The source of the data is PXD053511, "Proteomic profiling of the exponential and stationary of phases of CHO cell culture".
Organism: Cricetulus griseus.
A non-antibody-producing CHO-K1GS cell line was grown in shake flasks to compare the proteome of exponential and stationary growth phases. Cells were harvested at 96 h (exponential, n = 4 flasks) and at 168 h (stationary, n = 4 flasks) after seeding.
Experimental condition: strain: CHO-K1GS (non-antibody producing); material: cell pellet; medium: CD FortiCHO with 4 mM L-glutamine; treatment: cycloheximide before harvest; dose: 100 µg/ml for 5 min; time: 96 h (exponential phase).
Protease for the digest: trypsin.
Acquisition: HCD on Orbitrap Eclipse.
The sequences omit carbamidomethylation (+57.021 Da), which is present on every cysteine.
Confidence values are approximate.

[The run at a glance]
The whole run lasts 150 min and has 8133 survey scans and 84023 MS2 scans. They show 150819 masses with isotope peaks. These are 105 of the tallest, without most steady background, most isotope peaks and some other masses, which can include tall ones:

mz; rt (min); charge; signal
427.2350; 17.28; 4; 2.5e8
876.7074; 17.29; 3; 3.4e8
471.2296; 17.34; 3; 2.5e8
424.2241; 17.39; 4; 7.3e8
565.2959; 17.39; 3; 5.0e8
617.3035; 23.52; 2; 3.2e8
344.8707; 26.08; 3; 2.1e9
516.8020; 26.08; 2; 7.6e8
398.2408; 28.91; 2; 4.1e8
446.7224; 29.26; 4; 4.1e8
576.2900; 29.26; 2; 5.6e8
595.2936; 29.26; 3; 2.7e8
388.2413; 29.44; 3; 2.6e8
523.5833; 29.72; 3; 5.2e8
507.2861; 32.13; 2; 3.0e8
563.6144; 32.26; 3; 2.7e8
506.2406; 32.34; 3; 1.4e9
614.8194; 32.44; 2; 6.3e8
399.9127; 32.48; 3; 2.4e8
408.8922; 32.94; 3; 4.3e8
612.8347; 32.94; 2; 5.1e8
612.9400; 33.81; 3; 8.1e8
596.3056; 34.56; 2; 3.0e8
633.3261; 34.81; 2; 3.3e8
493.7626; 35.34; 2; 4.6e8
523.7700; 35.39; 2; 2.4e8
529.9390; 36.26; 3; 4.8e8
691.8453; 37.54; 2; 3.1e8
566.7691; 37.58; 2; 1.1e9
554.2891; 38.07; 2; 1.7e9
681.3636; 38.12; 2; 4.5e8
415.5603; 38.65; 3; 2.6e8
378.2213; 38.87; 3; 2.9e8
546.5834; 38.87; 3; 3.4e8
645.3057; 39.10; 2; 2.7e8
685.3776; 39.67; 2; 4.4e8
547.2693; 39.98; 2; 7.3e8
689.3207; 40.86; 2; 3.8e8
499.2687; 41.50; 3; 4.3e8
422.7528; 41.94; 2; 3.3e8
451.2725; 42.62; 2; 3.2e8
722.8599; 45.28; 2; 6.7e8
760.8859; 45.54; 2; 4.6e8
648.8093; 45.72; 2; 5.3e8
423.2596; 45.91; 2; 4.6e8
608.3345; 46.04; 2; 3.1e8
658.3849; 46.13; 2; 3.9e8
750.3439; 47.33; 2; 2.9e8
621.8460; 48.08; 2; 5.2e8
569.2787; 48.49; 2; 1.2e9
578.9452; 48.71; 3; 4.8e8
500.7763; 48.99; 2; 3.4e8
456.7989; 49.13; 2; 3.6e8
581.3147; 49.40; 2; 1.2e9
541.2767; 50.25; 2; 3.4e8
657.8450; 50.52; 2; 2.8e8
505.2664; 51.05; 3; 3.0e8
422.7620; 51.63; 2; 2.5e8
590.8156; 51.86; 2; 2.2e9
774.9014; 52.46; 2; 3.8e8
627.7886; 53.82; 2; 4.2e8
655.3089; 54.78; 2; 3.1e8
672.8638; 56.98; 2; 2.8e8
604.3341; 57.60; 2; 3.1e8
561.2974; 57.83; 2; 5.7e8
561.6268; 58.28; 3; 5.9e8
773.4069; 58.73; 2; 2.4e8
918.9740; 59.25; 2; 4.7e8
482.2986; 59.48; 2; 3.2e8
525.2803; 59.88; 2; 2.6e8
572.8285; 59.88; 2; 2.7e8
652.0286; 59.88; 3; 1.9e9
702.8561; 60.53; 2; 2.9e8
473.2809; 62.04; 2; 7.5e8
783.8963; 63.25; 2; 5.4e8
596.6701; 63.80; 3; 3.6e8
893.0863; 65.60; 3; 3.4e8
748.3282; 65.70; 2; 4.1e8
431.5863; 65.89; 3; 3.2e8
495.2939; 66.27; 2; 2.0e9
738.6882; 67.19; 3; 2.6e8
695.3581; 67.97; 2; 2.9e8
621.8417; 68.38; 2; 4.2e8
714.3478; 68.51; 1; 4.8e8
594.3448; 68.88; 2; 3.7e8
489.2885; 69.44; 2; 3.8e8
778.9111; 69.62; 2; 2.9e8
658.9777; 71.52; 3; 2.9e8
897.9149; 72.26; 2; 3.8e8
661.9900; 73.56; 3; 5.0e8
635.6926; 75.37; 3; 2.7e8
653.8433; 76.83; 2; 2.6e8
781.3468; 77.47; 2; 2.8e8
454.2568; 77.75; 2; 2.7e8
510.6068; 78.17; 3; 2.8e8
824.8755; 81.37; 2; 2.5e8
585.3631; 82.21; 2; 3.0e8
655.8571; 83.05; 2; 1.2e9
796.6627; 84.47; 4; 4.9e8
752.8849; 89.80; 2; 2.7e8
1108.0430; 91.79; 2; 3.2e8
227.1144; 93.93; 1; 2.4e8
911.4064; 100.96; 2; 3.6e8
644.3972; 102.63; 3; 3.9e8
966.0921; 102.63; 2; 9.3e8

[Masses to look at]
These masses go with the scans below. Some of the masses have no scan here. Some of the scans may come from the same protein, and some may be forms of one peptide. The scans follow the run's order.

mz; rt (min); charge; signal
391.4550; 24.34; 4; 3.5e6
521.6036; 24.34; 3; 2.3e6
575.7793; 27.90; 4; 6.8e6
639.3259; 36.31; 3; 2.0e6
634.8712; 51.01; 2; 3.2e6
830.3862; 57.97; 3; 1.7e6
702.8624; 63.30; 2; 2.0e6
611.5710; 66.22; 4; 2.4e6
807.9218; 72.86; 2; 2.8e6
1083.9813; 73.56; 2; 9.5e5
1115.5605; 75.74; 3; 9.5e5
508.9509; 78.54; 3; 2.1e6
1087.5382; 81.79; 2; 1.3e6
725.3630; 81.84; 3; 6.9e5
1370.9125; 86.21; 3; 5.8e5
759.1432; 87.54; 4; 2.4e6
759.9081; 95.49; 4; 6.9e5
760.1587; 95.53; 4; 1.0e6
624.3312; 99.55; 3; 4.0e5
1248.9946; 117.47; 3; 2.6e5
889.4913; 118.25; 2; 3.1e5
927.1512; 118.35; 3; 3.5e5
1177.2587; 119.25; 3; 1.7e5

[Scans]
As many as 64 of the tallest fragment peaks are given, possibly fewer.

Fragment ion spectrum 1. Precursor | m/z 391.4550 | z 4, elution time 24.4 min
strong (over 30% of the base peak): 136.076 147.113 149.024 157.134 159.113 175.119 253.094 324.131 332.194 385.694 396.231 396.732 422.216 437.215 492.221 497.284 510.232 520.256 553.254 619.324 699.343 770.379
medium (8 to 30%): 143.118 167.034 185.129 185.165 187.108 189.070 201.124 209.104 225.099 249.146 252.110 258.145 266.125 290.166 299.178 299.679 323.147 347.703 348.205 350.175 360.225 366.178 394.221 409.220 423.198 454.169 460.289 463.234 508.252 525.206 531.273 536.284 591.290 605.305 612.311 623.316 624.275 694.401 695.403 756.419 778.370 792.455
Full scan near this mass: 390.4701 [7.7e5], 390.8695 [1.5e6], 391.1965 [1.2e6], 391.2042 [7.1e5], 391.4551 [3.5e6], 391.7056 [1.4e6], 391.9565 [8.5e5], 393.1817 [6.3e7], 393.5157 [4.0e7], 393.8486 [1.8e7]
Ions assigned:
147.113  y1+
157.134  a2+
185.129  b2+
249.146  y4++
258.145  internal AVS
324.131  internal DHA
350.175  y6++
360.225  y3+
366.178  internal LDH
385.694  y7++
409.220  a4+
423.198  internal DHAV
437.215  b4+
454.169  internal SDHN
497.284  y4+
508.252  b5+
612.311  y5+
623.316  y12-H2O++
699.343  y6+
770.379  y7+
Best hit: ALDHAVSVASDHNVK
Probability: 0.99

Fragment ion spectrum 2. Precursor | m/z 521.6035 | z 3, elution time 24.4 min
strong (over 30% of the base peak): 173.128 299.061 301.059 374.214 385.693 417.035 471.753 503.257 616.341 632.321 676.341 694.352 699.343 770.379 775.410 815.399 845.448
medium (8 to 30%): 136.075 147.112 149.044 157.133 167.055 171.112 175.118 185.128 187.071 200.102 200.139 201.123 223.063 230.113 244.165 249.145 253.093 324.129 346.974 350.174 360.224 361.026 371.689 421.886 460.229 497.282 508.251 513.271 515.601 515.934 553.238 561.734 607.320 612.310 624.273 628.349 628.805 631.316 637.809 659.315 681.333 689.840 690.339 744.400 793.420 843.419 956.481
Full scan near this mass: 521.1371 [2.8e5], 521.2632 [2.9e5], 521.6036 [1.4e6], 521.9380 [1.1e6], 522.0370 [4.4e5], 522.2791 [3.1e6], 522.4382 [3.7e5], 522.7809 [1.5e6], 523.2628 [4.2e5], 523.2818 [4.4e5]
The same neutral mass as scan 1, at another charge and at about the same time. Recurring here: that scan's y3+, y4+, y4++, y5+, y6+, y6++, y7+ and y7++.
Ions assigned:
147.112  y1+
157.133  a2+
185.128  b2+
249.145  y4++
324.129  internal DHA
350.174  y6++
360.224  y3+
385.693  y7++
421.886  y12+++
460.229  y13+++
497.282  y4+
508.251  b5+
515.601  p-H2O+++
515.934  p-H2O+++ M+1
607.320  b6+
612.310  y5+
632.321  y12++
659.315  b13++
676.341  b7-H2O+
681.333  y6-H2O+
689.840  y13++
690.339  y13++ M+1
694.352  b7+
699.343  y6+
770.379  y7+
775.410  b8-H2O+
793.420  b8+
956.481  y9+
Best hit: ALDHAVSVASDHNVK
Probability: 0.99
Further peaks fit a co-eluting peptide: TPTQLEGAAR, 2+, precursor 522.28. Ions: y1+ 175.118, y4+ 374.214, y5+ 503.257, y6+ 616.341, y7+ 744.400, y8+ 845.448

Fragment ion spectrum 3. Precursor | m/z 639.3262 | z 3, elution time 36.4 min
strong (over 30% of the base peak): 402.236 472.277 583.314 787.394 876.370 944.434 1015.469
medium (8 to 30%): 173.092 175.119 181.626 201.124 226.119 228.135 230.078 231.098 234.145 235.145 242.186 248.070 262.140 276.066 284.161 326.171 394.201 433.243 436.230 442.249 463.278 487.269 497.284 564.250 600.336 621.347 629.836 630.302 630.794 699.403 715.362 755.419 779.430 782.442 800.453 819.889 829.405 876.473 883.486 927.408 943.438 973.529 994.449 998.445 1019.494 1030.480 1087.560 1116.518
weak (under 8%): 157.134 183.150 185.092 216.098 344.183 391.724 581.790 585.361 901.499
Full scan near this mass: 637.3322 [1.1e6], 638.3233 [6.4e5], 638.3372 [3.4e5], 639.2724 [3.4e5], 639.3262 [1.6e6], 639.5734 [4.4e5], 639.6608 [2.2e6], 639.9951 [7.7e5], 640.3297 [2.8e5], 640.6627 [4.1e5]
Ions assigned:
173.092  internal TA
216.098  internal NT
226.119  internal QP
228.135  internal LN
230.078  internal DN
231.098  internal TE
242.186  b2+
262.140  y2+
326.171  internal PLD
344.183  internal TEL
391.724  b7-H2O++
442.249  b8-H2O++
472.277  b4+
583.314  y5-NH3+
585.361  b5+
600.336  y5+
699.403  b6+
715.362  y6+
782.442  b7-H2O+
800.453  b7+
829.405  y7+
883.486  b8-H2O+
901.499  b8+
927.408  y8-NH3+
944.434  y8+
998.445  y9-NH3+
1015.469  y9+
1087.560  b10+
1116.518  y10+
Best hit: IKTELNTTADNDQPLDK
Probability: 0.99

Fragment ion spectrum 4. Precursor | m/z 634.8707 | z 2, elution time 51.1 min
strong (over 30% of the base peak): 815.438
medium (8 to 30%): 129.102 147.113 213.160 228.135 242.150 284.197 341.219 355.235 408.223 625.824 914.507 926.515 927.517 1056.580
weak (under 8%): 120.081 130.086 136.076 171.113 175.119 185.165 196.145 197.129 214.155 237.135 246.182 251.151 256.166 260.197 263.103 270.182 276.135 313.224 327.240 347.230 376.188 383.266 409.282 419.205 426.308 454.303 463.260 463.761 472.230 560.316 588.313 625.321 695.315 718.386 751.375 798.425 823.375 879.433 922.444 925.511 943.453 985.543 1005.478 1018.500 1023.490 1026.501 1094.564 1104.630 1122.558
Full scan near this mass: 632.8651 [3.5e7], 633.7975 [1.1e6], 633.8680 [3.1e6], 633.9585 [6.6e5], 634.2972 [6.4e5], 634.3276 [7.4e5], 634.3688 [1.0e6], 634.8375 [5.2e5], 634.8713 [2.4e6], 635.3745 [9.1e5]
Ions assigned:
171.113  internal AV
175.119  y1+
185.165  a2+
197.129  internal VP
213.160  b2+
214.155  internal LQ-CO
242.150  internal LQ
256.166  internal LAA
284.197  b3+
327.240  a4+
355.235  b4+
408.223  y8++
426.308  a5+
454.303  b5+
560.316  y5+
718.386  y7+
815.438  y8+
914.507  y9+
985.543  y10+
1056.580  y11+
Best hit: VLAAVPSAGSLQR
Probability: 0.99

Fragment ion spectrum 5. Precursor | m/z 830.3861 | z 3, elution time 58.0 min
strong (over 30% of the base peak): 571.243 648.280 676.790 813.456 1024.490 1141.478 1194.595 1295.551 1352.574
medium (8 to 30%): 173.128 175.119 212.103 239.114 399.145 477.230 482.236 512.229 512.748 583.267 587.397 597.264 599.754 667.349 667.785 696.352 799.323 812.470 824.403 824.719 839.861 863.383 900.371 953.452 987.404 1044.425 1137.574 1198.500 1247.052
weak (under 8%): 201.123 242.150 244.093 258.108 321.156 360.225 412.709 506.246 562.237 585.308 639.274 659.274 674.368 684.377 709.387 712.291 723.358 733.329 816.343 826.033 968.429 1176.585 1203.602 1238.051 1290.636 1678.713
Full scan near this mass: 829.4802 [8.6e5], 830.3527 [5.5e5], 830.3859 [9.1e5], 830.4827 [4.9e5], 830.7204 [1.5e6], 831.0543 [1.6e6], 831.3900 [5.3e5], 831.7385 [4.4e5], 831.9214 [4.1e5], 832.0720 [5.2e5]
Ions assigned:
175.119  y1+
212.103  internal GPG
239.114  b2+
242.150  internal LQ
258.108  internal QE
399.145  b3+
412.709  b7++
477.230  b8++
482.236  y4+
512.229  b4+
512.748  b9++
562.237  y11-H2O++
571.243  y11++
583.267  b5+
597.264  y5+
599.754  y12++
639.274  y13-H2O++
648.280  y13++
667.785  y14-H2O++
676.790  y14++
696.352  b6+
712.291  y6+
723.358  b14++
733.329  y15++
799.323  y7+
824.403  b7+
900.371  y8+
953.452  b8+
987.404  y9+
1024.490  b9+
1044.425  y10+
1137.574  b10+
1141.478  y11+
1176.585  b11-H2O+
1194.595  b11+
1198.500  y12+
1295.551  y13+
1352.574  y14+
Best hit: THCLALQEALGPGPGSTSDDGYSR
Probability: 0.99

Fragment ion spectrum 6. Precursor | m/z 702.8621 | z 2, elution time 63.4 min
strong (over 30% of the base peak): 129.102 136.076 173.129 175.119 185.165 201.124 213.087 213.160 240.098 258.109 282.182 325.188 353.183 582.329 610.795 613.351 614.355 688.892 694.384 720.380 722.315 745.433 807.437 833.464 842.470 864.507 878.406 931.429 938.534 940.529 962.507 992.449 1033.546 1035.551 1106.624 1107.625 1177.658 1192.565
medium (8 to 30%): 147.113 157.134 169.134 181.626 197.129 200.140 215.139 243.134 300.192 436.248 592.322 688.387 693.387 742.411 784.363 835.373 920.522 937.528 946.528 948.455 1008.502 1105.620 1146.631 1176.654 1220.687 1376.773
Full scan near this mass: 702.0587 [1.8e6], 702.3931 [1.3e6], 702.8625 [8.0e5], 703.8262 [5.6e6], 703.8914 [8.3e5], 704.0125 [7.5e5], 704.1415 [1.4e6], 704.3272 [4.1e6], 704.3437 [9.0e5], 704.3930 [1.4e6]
Ions assigned:
175.119  y1+
185.165  a2+
213.160  b2+
282.182  b3-H2O+
300.192  b3+
722.315  y6+
878.406  y8+
992.449  y9+
1192.565  y11+
Best hit: VLSINGVDMTEAR
Probability: 0.99
Further peaks fit a co-eluting peptide: AGPPVPASHIAPAPVQPPMIR, 3+, precursor 701.72. Ions: y5+ 613.351, y8+ 937.528, y10+ 1105.620, y11+ 1176.654

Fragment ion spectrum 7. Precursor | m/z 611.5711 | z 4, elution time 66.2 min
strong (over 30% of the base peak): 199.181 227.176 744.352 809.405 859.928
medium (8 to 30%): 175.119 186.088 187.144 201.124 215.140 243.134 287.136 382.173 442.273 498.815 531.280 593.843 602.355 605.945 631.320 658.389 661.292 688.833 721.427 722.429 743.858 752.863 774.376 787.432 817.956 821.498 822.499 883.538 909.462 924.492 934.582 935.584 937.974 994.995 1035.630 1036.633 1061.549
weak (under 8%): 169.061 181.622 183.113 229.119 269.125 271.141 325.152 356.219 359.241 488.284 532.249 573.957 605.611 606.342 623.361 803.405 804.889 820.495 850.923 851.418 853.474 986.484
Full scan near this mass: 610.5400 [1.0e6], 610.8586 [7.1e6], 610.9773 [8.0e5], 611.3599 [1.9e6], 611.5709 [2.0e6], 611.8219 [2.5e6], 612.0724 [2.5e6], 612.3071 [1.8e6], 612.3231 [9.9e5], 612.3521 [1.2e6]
Ions assigned:
175.119  y1+
183.113  internal VT-H2O
187.144  internal TL-CO
199.181  a2+
201.124  internal VT
215.140  internal TL
227.176  b2+
229.119  internal EV
243.134  internal LE
271.141  internal VNG
356.219  b3+
359.241  y3+
488.284  y4+
531.280  y9++
631.320  y11++
658.389  y6+
688.833  y12++
743.858  y13-H2O++
744.352  y13-NH3++
752.863  y13++
787.432  y7+
809.405  y14++
850.923  y15-H2O++
851.418  y15-NH3++
859.928  y15++
909.462  y16++
924.492  y8+
937.974  y17++
986.484  y18-NH3++
994.995  y18++
1061.549  y9+
Best hit: LLEVNGVTLQDAEHHEAVEALR
Probability: 0.99

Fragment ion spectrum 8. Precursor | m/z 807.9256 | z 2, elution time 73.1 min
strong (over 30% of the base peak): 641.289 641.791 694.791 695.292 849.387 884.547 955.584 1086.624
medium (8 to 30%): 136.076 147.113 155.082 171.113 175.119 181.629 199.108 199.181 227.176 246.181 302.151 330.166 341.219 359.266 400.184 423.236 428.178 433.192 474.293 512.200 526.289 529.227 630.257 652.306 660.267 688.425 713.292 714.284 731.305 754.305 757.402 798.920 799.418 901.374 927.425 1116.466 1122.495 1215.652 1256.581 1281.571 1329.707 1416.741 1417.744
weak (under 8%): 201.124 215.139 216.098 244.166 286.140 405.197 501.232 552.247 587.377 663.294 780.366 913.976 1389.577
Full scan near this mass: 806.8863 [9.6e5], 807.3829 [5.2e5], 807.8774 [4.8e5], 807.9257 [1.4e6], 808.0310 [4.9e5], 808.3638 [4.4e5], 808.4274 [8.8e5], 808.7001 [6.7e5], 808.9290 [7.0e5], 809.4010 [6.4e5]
Ions assigned:
147.113  y1+
171.113  a2+
199.108  b2+
201.124  internal VT
215.139  internal TI
246.181  y2+
286.140  b3+
330.166  internal TID
359.266  y3+
400.184  b4+
428.178  internal PSNE
474.293  y4+
501.232  a5+
512.200  b5-NH3+
526.289  internal PVTID
529.227  b5+
587.377  y5+
630.257  internal PSNEMA
660.267  b6+
688.425  y6+
713.292  b7-H2O+
714.284  b7-NH3+
731.305  b7+
757.402  y14++
798.920  p-H2O++
799.418  p-NH3++
884.547  y8+
927.425  b9+
955.584  y9+
1086.624  y10+
1256.581  b12+
1329.707  y12+
1416.741  y13+
1417.744  y13+ M+1
Best hit: TPSNEMAPVTIDLVK
Probability: 0.99
Further peaks fit a co-eluting peptide: IKSGEEDFESLASQFSDCSSAK, 3+, precursor 808.03. Ions: y5+ 552.247, y7+ 754.305, y8+ 901.374, y10+ 1116.466, b10+ 1122.495

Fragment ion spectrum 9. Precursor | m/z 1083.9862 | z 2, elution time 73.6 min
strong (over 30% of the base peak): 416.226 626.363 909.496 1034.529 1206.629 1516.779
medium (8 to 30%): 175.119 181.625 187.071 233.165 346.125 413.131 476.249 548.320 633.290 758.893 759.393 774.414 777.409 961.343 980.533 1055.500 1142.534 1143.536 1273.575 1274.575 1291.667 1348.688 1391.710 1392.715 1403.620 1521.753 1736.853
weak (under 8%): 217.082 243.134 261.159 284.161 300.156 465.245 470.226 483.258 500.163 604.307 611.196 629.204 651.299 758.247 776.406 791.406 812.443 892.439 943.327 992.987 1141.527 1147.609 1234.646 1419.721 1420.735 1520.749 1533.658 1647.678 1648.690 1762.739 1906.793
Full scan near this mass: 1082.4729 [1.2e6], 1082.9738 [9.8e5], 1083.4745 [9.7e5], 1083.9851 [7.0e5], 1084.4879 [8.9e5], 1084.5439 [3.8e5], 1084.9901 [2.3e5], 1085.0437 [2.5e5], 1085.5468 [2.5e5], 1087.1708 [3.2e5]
Ions assigned:
175.119  y1+
217.082  a2+
346.125  internal ESE
413.131  b4-H2O+
416.226  y4+
500.163  b5-H2O+
626.363  y6+
629.204  b6-H2O+
758.247  b7-H2O+
812.443  y7+
909.496  y8+
943.327  b9-H2O+
961.343  b9+
980.533  y9+
1206.629  y11+
1391.710  y13+
1392.715  y13+ M+1
1520.749  y14+
1521.753  y14+ M+1
Best hit: EDGESEEGQPEAPWPLPSGR
Probability: 0.99

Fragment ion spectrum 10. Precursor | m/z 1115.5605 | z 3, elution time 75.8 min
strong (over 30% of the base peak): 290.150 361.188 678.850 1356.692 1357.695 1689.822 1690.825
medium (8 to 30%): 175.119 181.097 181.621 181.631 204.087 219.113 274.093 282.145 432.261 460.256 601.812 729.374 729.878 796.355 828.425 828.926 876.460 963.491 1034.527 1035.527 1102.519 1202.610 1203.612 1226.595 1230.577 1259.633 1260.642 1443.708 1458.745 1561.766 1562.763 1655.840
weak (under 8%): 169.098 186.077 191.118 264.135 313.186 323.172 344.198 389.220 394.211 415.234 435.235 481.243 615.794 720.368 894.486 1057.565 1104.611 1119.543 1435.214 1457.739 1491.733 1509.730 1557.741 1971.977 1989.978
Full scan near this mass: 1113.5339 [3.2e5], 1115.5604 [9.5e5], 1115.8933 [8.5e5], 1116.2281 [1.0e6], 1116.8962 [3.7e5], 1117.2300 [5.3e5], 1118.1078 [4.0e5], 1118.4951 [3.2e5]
Ions assigned:
169.098  internal PA
175.119  y1+
191.118  a2+
219.113  b2+
290.150  b3+
323.172  internal PGPA
361.188  b4+
389.220  internal FAAV
394.211  internal PGPAA
432.261  a5+
435.235  internal PTVH
460.256  b5+
481.243  internal PGPAAS
601.812  y11++
678.850  y13++
720.368  y14-H2O++
729.374  y14++
729.878  y14++ M+1
828.425  y16++
828.926  y16++ M+1
876.460  y7+
894.486  b9+
963.491  y8+
1034.527  y9+
1035.527  y9+ M+1
1202.610  y11+
1203.612  y11+ M+1
1226.595  b26-NH3++
1259.633  y12+
1260.642  y12+ M+1
1356.692  y13+
1357.695  y13+ M+1
1457.739  y14+
1458.745  y14+ M+1
1561.766  b16+
1562.763  b16+ M+1
1655.840  y16+
1689.822  b17+
1690.825  b17+ M+1
Best hit: AFAAVPTVHPPEDSAAQPTTPGPAASPEQLSFR
Probability: 0.90

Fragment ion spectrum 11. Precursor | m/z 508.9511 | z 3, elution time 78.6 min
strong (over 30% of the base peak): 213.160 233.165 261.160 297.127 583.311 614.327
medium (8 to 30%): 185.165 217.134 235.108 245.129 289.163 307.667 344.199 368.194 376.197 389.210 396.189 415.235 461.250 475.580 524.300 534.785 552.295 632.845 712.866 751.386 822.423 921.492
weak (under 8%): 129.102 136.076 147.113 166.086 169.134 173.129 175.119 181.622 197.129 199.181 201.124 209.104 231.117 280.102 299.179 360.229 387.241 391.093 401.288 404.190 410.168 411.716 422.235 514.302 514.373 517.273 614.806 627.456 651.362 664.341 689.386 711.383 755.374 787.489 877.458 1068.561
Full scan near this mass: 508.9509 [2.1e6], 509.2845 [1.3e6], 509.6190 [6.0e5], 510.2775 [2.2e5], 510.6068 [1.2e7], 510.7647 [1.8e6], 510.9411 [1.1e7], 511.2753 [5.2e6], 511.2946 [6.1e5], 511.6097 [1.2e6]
Ions assigned:
169.134  internal VP-CO
175.119  y1+
185.165  internal LV-CO
197.129  internal VP
209.104  internal AH
213.160  internal LV
217.134  internal PF-CO
233.165  a2+
245.129  internal PF
261.160  b2+
289.163  y3+
307.667  y6++
344.199  internal VPF
360.229  b3+
376.197  y7++
389.210  y11+++
404.190  y4+
411.716  y8++
415.235  internal PFVA
422.235  y12+++
461.250  y9++
517.273  y5+
534.785  y10++
552.295  internal PFVAH
583.311  y11++
614.327  y6+
632.845  y12++
689.386  y13++
751.386  y7+
822.423  y8+
921.492  y9+
1068.561  y10+
Best hit: FLVPFVAHPLDGGR
Probability: 0.99

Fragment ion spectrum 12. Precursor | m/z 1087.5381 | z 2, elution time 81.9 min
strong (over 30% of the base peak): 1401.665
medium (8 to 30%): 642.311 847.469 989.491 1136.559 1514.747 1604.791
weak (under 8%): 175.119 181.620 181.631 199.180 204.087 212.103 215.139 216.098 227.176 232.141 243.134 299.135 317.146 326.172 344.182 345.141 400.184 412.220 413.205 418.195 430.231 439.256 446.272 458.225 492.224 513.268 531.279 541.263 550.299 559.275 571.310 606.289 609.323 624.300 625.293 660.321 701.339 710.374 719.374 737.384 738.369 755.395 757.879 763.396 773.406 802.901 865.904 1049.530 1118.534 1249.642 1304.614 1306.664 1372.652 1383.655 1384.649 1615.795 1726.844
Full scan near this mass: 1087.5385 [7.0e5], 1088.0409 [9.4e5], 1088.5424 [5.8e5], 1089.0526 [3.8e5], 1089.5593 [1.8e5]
Ions assigned:
175.119  y1+
215.139  a2+
216.098  internal SQ
232.141  y2+
243.134  b2+
299.135  internal TSQ-H2O
317.146  internal TSQ
326.172  b3-H2O+
344.182  b3+
413.205  b4-H2O+
418.195  internal TSQT
430.231  internal LTSQ
446.272  y4+
531.279  a5+
541.263  b5-H2O+
559.275  b5+
642.311  b6-H2O+
660.321  b6+
701.339  y12++
755.395  b7-H2O+
757.879  y13++
763.396  y7+
773.406  b7+
989.491  y9+
1118.534  y10+
1304.614  y11+
1383.655  y12-H2O+
1384.649  y12-NH3+
1401.665  y12+
1514.747  y13+
1615.795  y14+
1726.844  y15-NH3+
Best hit: ELTSQTLPWEPESTETLGR
Probability: 0.99
Further peaks fit a co-eluting peptide: LLSQEPSNGISSDPTVFLDR, 2+, precursor 1088.05. Ions: b2+ 227.176, y4+ 550.299, b5+ 571.310, y7+ 847.469, y9+ 1049.530, y10+ 1136.559, y11+ 1249.642, y12+ 1306.664, y15+ 1604.791

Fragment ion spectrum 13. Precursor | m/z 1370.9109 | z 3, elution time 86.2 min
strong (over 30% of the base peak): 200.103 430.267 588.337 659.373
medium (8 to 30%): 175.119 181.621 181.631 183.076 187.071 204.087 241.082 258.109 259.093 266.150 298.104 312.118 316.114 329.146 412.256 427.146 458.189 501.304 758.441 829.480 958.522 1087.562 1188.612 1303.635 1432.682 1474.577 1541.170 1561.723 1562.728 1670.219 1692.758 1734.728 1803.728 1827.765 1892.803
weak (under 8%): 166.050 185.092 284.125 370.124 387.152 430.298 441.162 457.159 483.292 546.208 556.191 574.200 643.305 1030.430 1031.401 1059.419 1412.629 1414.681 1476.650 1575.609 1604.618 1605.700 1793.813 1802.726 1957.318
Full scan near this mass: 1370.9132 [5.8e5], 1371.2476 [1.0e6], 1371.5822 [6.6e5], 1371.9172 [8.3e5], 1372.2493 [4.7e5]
Ions assigned:
183.076  b2-NH3+
185.092  internal PS
187.071  internal EG
200.103  b2+
241.082  internal EE-H2O
258.109  internal QE
259.093  internal EE
298.104  internal EEG-H2O
312.118  b3-NH3+
316.114  internal EEG
329.146  b3+
387.152  internal QEE
412.256  y4-H2O+
430.267  y4+
441.162  b4-NH3+
458.189  b4+
483.292  y5-H2O+
501.304  y5+
588.337  y6+
659.373  y7+
758.441  y8+
829.480  y9+
958.522  y10+
1059.419  b18++
1087.562  y11+
1188.612  y12+
1303.635  y13+
1414.681  y14-H2O+
1432.682  y14+
1561.723  y15+
1562.728  y15+ M+1
1692.758  y16+
1793.813  y17+
1802.726  b15+
1803.728  b15+ M+1
Best hit: AQEEGEEEEEEERVEEEGEATMEEDTEEAVASAPSVK
Probability: 0.99

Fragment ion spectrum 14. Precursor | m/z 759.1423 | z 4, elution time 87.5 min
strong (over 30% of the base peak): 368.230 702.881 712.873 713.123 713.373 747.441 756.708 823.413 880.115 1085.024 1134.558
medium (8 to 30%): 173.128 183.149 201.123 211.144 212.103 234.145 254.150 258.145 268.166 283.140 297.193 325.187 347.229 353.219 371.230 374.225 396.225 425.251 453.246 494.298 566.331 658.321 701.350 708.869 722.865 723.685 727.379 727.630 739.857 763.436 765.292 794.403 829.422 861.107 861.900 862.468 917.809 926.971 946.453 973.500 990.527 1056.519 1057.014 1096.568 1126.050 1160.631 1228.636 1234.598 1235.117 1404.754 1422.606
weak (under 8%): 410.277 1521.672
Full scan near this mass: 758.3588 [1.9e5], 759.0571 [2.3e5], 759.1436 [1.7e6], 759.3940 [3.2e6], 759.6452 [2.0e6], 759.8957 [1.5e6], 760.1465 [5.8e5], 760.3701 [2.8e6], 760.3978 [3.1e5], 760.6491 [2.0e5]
Ions assigned:
173.128  internal LS-CO
183.149  internal PL-CO
201.123  internal LS
211.144  internal PL
212.103  internal GGP
234.145  y2+
254.150  internal PGV
258.145  internal GLS
268.166  internal GPL
283.140  b4+
325.187  internal GGPL
347.229  y3+
368.230  a5+
371.230  internal LGLS
374.225  y7++
396.225  b5+
425.251  a6+
453.246  b6+
494.298  y4+
566.331  b7+
658.321  internal PFGIQD
702.881  y13++
712.873  y28++++
713.123  y28++++ M+1
713.373  y28++++ M+2
723.685  y21+++
747.441  y7+
756.708  y22+++
794.403  y23+++
823.413  y24+++
861.107  y25+++
862.468  y8+
880.115  y26+++
917.809  y27+++
926.971  y17++
973.500  y9-NH3+
990.527  y9+
1056.519  y20++
1057.014  y20++ M+1
1085.024  y21++
1126.050  y22-NH3++
1134.558  y22++
1160.631  y11+
1404.754  y13+
Best hit: AGGPLGLSIVGGSDHSSHPFGIQDPGVFISK
Probability: 0.99

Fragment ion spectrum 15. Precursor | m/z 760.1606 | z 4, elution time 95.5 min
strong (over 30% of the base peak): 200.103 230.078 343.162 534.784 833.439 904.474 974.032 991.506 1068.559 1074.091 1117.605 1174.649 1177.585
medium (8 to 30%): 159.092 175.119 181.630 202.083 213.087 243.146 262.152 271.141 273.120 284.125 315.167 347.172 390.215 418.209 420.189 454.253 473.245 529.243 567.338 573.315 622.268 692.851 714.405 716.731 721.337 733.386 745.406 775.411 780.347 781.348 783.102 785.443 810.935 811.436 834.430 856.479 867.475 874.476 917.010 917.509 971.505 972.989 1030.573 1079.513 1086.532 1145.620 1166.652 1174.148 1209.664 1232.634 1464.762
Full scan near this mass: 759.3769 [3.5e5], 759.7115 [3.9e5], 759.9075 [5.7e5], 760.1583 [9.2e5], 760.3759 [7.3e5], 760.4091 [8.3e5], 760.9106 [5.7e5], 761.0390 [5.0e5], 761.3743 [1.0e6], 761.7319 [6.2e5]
Ions assigned:
175.119  y1+
200.103  b3+
243.146  a4+
271.141  b4+
273.120  internal SNA
284.125  internal PGE
315.167  internal SLN
347.172  internal AGAF
390.215  a5+
418.209  b5+
420.189  internal AFSN
454.253  y4+
534.784  y10++
567.338  y5+
714.405  y6+
745.406  y21+++
783.102  y22+++
785.443  y7+
810.935  y15++
811.436  y15++ M+1
856.479  y8+
867.475  y16++
917.010  y17++
917.509  y17++ M+1
971.505  y9+
974.032  y18++
1030.573  y19++
1068.559  y10+
1074.091  y20++
1117.605  y21++
1174.148  y22++
1174.649  y22++ M+1
1209.664  y23++
1464.762  y14+
Best hit: AAGAFSNALSSLNVLRPGEIPDAAFIHAAR as its M+1 isotope
Probability: 0.98

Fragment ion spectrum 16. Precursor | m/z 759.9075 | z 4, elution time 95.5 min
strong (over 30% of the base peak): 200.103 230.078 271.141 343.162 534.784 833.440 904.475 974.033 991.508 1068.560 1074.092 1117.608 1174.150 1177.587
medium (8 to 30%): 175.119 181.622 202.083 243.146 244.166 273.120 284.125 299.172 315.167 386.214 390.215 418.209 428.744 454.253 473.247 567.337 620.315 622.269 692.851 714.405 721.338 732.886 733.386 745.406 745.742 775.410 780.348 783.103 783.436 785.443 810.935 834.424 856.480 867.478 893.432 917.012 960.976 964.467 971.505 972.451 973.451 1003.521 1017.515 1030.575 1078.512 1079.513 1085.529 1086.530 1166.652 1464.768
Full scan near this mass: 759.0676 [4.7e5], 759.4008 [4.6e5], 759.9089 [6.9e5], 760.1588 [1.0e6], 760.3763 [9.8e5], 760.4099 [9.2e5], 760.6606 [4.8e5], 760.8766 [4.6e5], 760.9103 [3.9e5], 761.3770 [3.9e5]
Ions assigned:
175.119  y1+
200.103  b3+
202.083  internal SN
243.146  a4+
271.141  b4+
273.120  internal SNA
284.125  internal PGE
299.172  internal NAL
315.167  internal SLN
390.215  a5+
418.209  b5+
428.744  y8++
454.253  y4+
534.784  y10++
567.337  y5+
714.405  y6+
732.886  y14++
733.386  y14++ M+1
745.406  y21+++
745.742  y21+++ M+1
783.103  y22+++
783.436  y22+++ M+1
785.443  y7+
810.935  y15++
856.480  y8+
867.478  y16++
917.012  y17++
971.505  y9+
974.033  y18++
1030.575  y19++
1068.560  y10+
1074.092  y20++
1117.608  y21++
1174.150  y22++
1464.768  y14+
Best hit: AAGAFSNALSSLNVLRPGEIPDAAFIHAAR
Probability: 0.99
Further peaks fit a co-eluting peptide: HLYTLDGGDIINALCFSPNR, 3+, precursor 759.38. Ions: y3+ 386.214, y4+ 473.247, y5+ 620.315, y6+ 780.348, y7+ 893.432, y8+ 964.467, y9+ 1078.512, b10+ 1085.529

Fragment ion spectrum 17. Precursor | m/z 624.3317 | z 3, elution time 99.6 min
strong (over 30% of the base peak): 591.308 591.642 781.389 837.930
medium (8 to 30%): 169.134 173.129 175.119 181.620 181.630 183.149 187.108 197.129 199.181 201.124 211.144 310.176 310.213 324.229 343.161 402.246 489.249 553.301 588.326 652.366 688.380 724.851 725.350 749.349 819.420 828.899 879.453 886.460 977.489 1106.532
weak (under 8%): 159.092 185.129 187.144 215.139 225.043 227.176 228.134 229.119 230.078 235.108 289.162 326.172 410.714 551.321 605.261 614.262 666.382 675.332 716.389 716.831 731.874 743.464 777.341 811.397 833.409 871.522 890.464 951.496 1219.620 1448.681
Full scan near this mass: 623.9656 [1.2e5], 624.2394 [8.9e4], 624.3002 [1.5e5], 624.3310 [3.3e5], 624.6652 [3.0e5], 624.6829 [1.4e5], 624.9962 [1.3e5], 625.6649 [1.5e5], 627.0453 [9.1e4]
Ions assigned:
169.134  a2+
197.129  b2+
310.176  y2+
310.213  b3+
324.229  internal PLI
343.161  internal IND
489.249  y8++
551.321  y4+
553.301  internal PLIND
591.308  y15+++
591.642  y15+++ M+1
652.366  b6+
666.382  internal PLINDL
688.380  y5+
781.389  y13++
819.420  y6+
837.930  y14++
886.460  y15++
890.464  y7+
977.489  y8+
1106.532  y9+
1219.620  y10+
1448.681  y12+
Best hit: VPLINDLESAMHQLYK
Probability: 0.99
Further peaks fit a co-eluting peptide: DVPGSFTSEAYQWLNR, 3+, precursor 623.96. Ions: y1+ 175.119, y2+ 289.162, y3+ 402.246, y4+ 588.326, y5+ 716.389, y6+ 879.453

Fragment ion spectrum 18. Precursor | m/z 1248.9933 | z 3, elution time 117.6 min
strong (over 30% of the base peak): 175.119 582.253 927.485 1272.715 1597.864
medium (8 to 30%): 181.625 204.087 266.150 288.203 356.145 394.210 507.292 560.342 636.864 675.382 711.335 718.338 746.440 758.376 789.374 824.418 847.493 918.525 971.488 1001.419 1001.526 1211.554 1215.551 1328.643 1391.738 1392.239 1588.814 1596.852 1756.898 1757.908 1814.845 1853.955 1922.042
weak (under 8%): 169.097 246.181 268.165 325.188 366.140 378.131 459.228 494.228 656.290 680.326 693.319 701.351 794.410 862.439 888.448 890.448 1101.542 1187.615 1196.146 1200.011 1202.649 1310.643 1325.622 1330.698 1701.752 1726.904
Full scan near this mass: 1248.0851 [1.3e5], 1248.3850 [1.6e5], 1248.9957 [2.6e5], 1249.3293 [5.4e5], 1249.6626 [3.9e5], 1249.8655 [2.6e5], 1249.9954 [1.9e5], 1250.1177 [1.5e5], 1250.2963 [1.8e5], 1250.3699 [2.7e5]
Ions assigned:
175.119  y1+
288.203  y2+
718.338  y6+
789.374  y7+
794.410  b7+
888.448  y8+
1001.526  y9+
1391.738  y27++
1392.239  y27++ M+1
1596.852  y15+
1597.864  y15+ M+1
Best hit: VEFVTFAPAPPAQLPEEPVGAPAVQSILVAGEEDIR as its M+1 isotope
Probability: 0.85

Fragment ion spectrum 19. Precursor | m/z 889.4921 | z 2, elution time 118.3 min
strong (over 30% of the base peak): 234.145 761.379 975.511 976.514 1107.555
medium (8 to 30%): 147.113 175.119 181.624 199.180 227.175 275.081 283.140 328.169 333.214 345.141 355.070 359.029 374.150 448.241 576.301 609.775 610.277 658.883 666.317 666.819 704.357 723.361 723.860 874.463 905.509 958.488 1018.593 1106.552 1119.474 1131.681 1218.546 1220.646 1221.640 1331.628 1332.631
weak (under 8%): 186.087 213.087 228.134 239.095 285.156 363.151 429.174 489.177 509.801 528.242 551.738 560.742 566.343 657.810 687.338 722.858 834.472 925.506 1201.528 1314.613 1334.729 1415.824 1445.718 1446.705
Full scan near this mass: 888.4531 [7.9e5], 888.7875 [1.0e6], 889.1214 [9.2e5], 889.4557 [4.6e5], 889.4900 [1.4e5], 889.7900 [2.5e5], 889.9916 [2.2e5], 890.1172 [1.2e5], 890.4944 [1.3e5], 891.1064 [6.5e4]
Ions assigned:
345.141  y3-H2O+
363.151  y3+
834.472  b8+
905.509  b9+
1018.593  b10+
1131.681  b11+
1415.824  b14+
Best hit: LPQPEAVVALLQGVQTD
Probability: 0.85

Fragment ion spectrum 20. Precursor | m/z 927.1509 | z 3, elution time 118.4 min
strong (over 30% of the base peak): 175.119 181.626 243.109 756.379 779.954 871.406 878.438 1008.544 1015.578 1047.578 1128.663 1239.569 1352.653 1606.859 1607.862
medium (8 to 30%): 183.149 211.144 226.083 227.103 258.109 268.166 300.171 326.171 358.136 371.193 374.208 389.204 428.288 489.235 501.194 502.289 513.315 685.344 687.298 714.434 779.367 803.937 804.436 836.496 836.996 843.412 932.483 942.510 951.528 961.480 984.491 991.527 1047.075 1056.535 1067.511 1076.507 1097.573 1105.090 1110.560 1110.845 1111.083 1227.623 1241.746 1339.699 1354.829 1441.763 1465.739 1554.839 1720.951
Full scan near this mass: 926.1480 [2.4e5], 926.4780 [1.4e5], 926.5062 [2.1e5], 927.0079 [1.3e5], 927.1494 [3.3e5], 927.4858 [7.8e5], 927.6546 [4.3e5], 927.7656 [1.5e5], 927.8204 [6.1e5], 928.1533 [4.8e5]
Ions assigned:
175.119  y1+
226.083  b2-NH3+
243.109  b2+
268.166  internal PVA
326.171  internal LDP
358.136  b3+
374.208  internal PIY
489.235  internal DPIY
685.344  y5+
687.298  b6+
756.379  y6+
803.937  y14++
871.406  y7+
984.491  y8+
1047.075  y18++
1097.573  y9+
1339.699  y11+
1606.859  y14+
1607.862  y14+ M+1
Best hit: NQDTLDPIYLPVALELLDAPEHFR
Probability: 0.90

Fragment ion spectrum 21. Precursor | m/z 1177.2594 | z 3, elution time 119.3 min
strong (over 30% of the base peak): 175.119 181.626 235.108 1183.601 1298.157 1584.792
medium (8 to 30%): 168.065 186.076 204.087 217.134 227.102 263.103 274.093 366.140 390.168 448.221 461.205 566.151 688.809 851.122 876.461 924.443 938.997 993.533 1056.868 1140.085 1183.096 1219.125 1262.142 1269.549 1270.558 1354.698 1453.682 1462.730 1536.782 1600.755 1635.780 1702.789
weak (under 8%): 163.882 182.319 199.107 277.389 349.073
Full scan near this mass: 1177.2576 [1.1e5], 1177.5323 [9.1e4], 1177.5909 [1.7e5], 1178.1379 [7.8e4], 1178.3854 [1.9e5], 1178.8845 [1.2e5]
Ions assigned: -
Best hit: unassigned

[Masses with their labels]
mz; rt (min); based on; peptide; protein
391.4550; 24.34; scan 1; ALDHAVSVASDHNVK; Paxbp1
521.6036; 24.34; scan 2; ALDHAVSVASDHNVK; Paxbp1
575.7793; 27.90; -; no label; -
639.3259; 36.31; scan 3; IKTELNTTADNDQPLDK; Paxbp1
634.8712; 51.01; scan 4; VLAAVPSAGSLQR; Scrib
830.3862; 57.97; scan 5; THCLALQEALGPGPGSTSDDGYSR; Probable thioesterase PNKD (A0A8C2N0Z2)
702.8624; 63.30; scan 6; VLSINGVDMTEAR; Scrib
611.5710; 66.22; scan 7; LLEVNGVTLQDAEHHEAVEALR; Scrib
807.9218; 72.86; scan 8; TPSNEMAPVTIDLVK; Paxbp1
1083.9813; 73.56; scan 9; EDGESEEGQPEAPWPLPSGR; Scrib
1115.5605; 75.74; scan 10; AFAAVPTVHPPEDSAAQPTTPGPAASPEQLSFR; Scrib
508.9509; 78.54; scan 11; FLVPFVAHPLDGGR; Tmem132a
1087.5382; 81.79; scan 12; ELTSQTLPWEPESTETLGR; Scrib
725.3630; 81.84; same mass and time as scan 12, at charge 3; ELTSQTLPWEPESTETLGR; Scrib
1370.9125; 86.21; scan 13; AQEEGEEEEEEERVEEEGEATMEEDTEEAVASAPSVK; Scrib
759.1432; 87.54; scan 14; AGGPLGLSIVGGSDHSSHPFGIQDPGVFISK; Scrib
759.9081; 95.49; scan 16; AAGAFSNALSSLNVLRPGEIPDAAFIHAAR; Paxbp1
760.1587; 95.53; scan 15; AAGAFSNALSSLNVLRPGEIPDAAFIHAAR as its M+1 isotope; Paxbp1
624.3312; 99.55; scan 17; VPLINDLESAMHQLYK; Paxbp1
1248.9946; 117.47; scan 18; VEFVTFAPAPPAQLPEEPVGAPAVQSILVAGEEDIR as its M+1 isotope; Tmem132a
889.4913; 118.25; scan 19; LPQPEAVVALLQGVQTD; Scrib
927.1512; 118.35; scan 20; NQDTLDPIYLPVALELLDAPEHFR; Tmem132a
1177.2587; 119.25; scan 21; no label; -

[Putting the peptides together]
- Scans 1, 2, 3, 8, 15, 16 and 17: 5 peptides of LOW QUALITY PROTEIN: PAX3- and PAX7-binding protein 1 isoform X2 (Paxbp1, A0A9J7JI55). These scans cover residues 241-257, 293-322, 471-485, 555-570 and 987-1001 of its 1010 residues.
- Scans 4, 6, 7, 9, 10, 12, 13, 14 and 19: 9 peptides of Protein scribble homolog (Scrib, A0A9J7FGR0). These scans cover residues 579-598, 618-634, 654-690, 765-786, 900-912, 994-1024, 1225-1243, 1254-1266 and 1332-1364 of its 1663 residues.
- Scans 11, 18 and 20: 3 peptides of Transmembrane protein 132A isoform X1 (Tmem132a, A0A9J7FNQ0). These scans cover residues 37-60, 550-563 and 963-998 of its 1023 residues.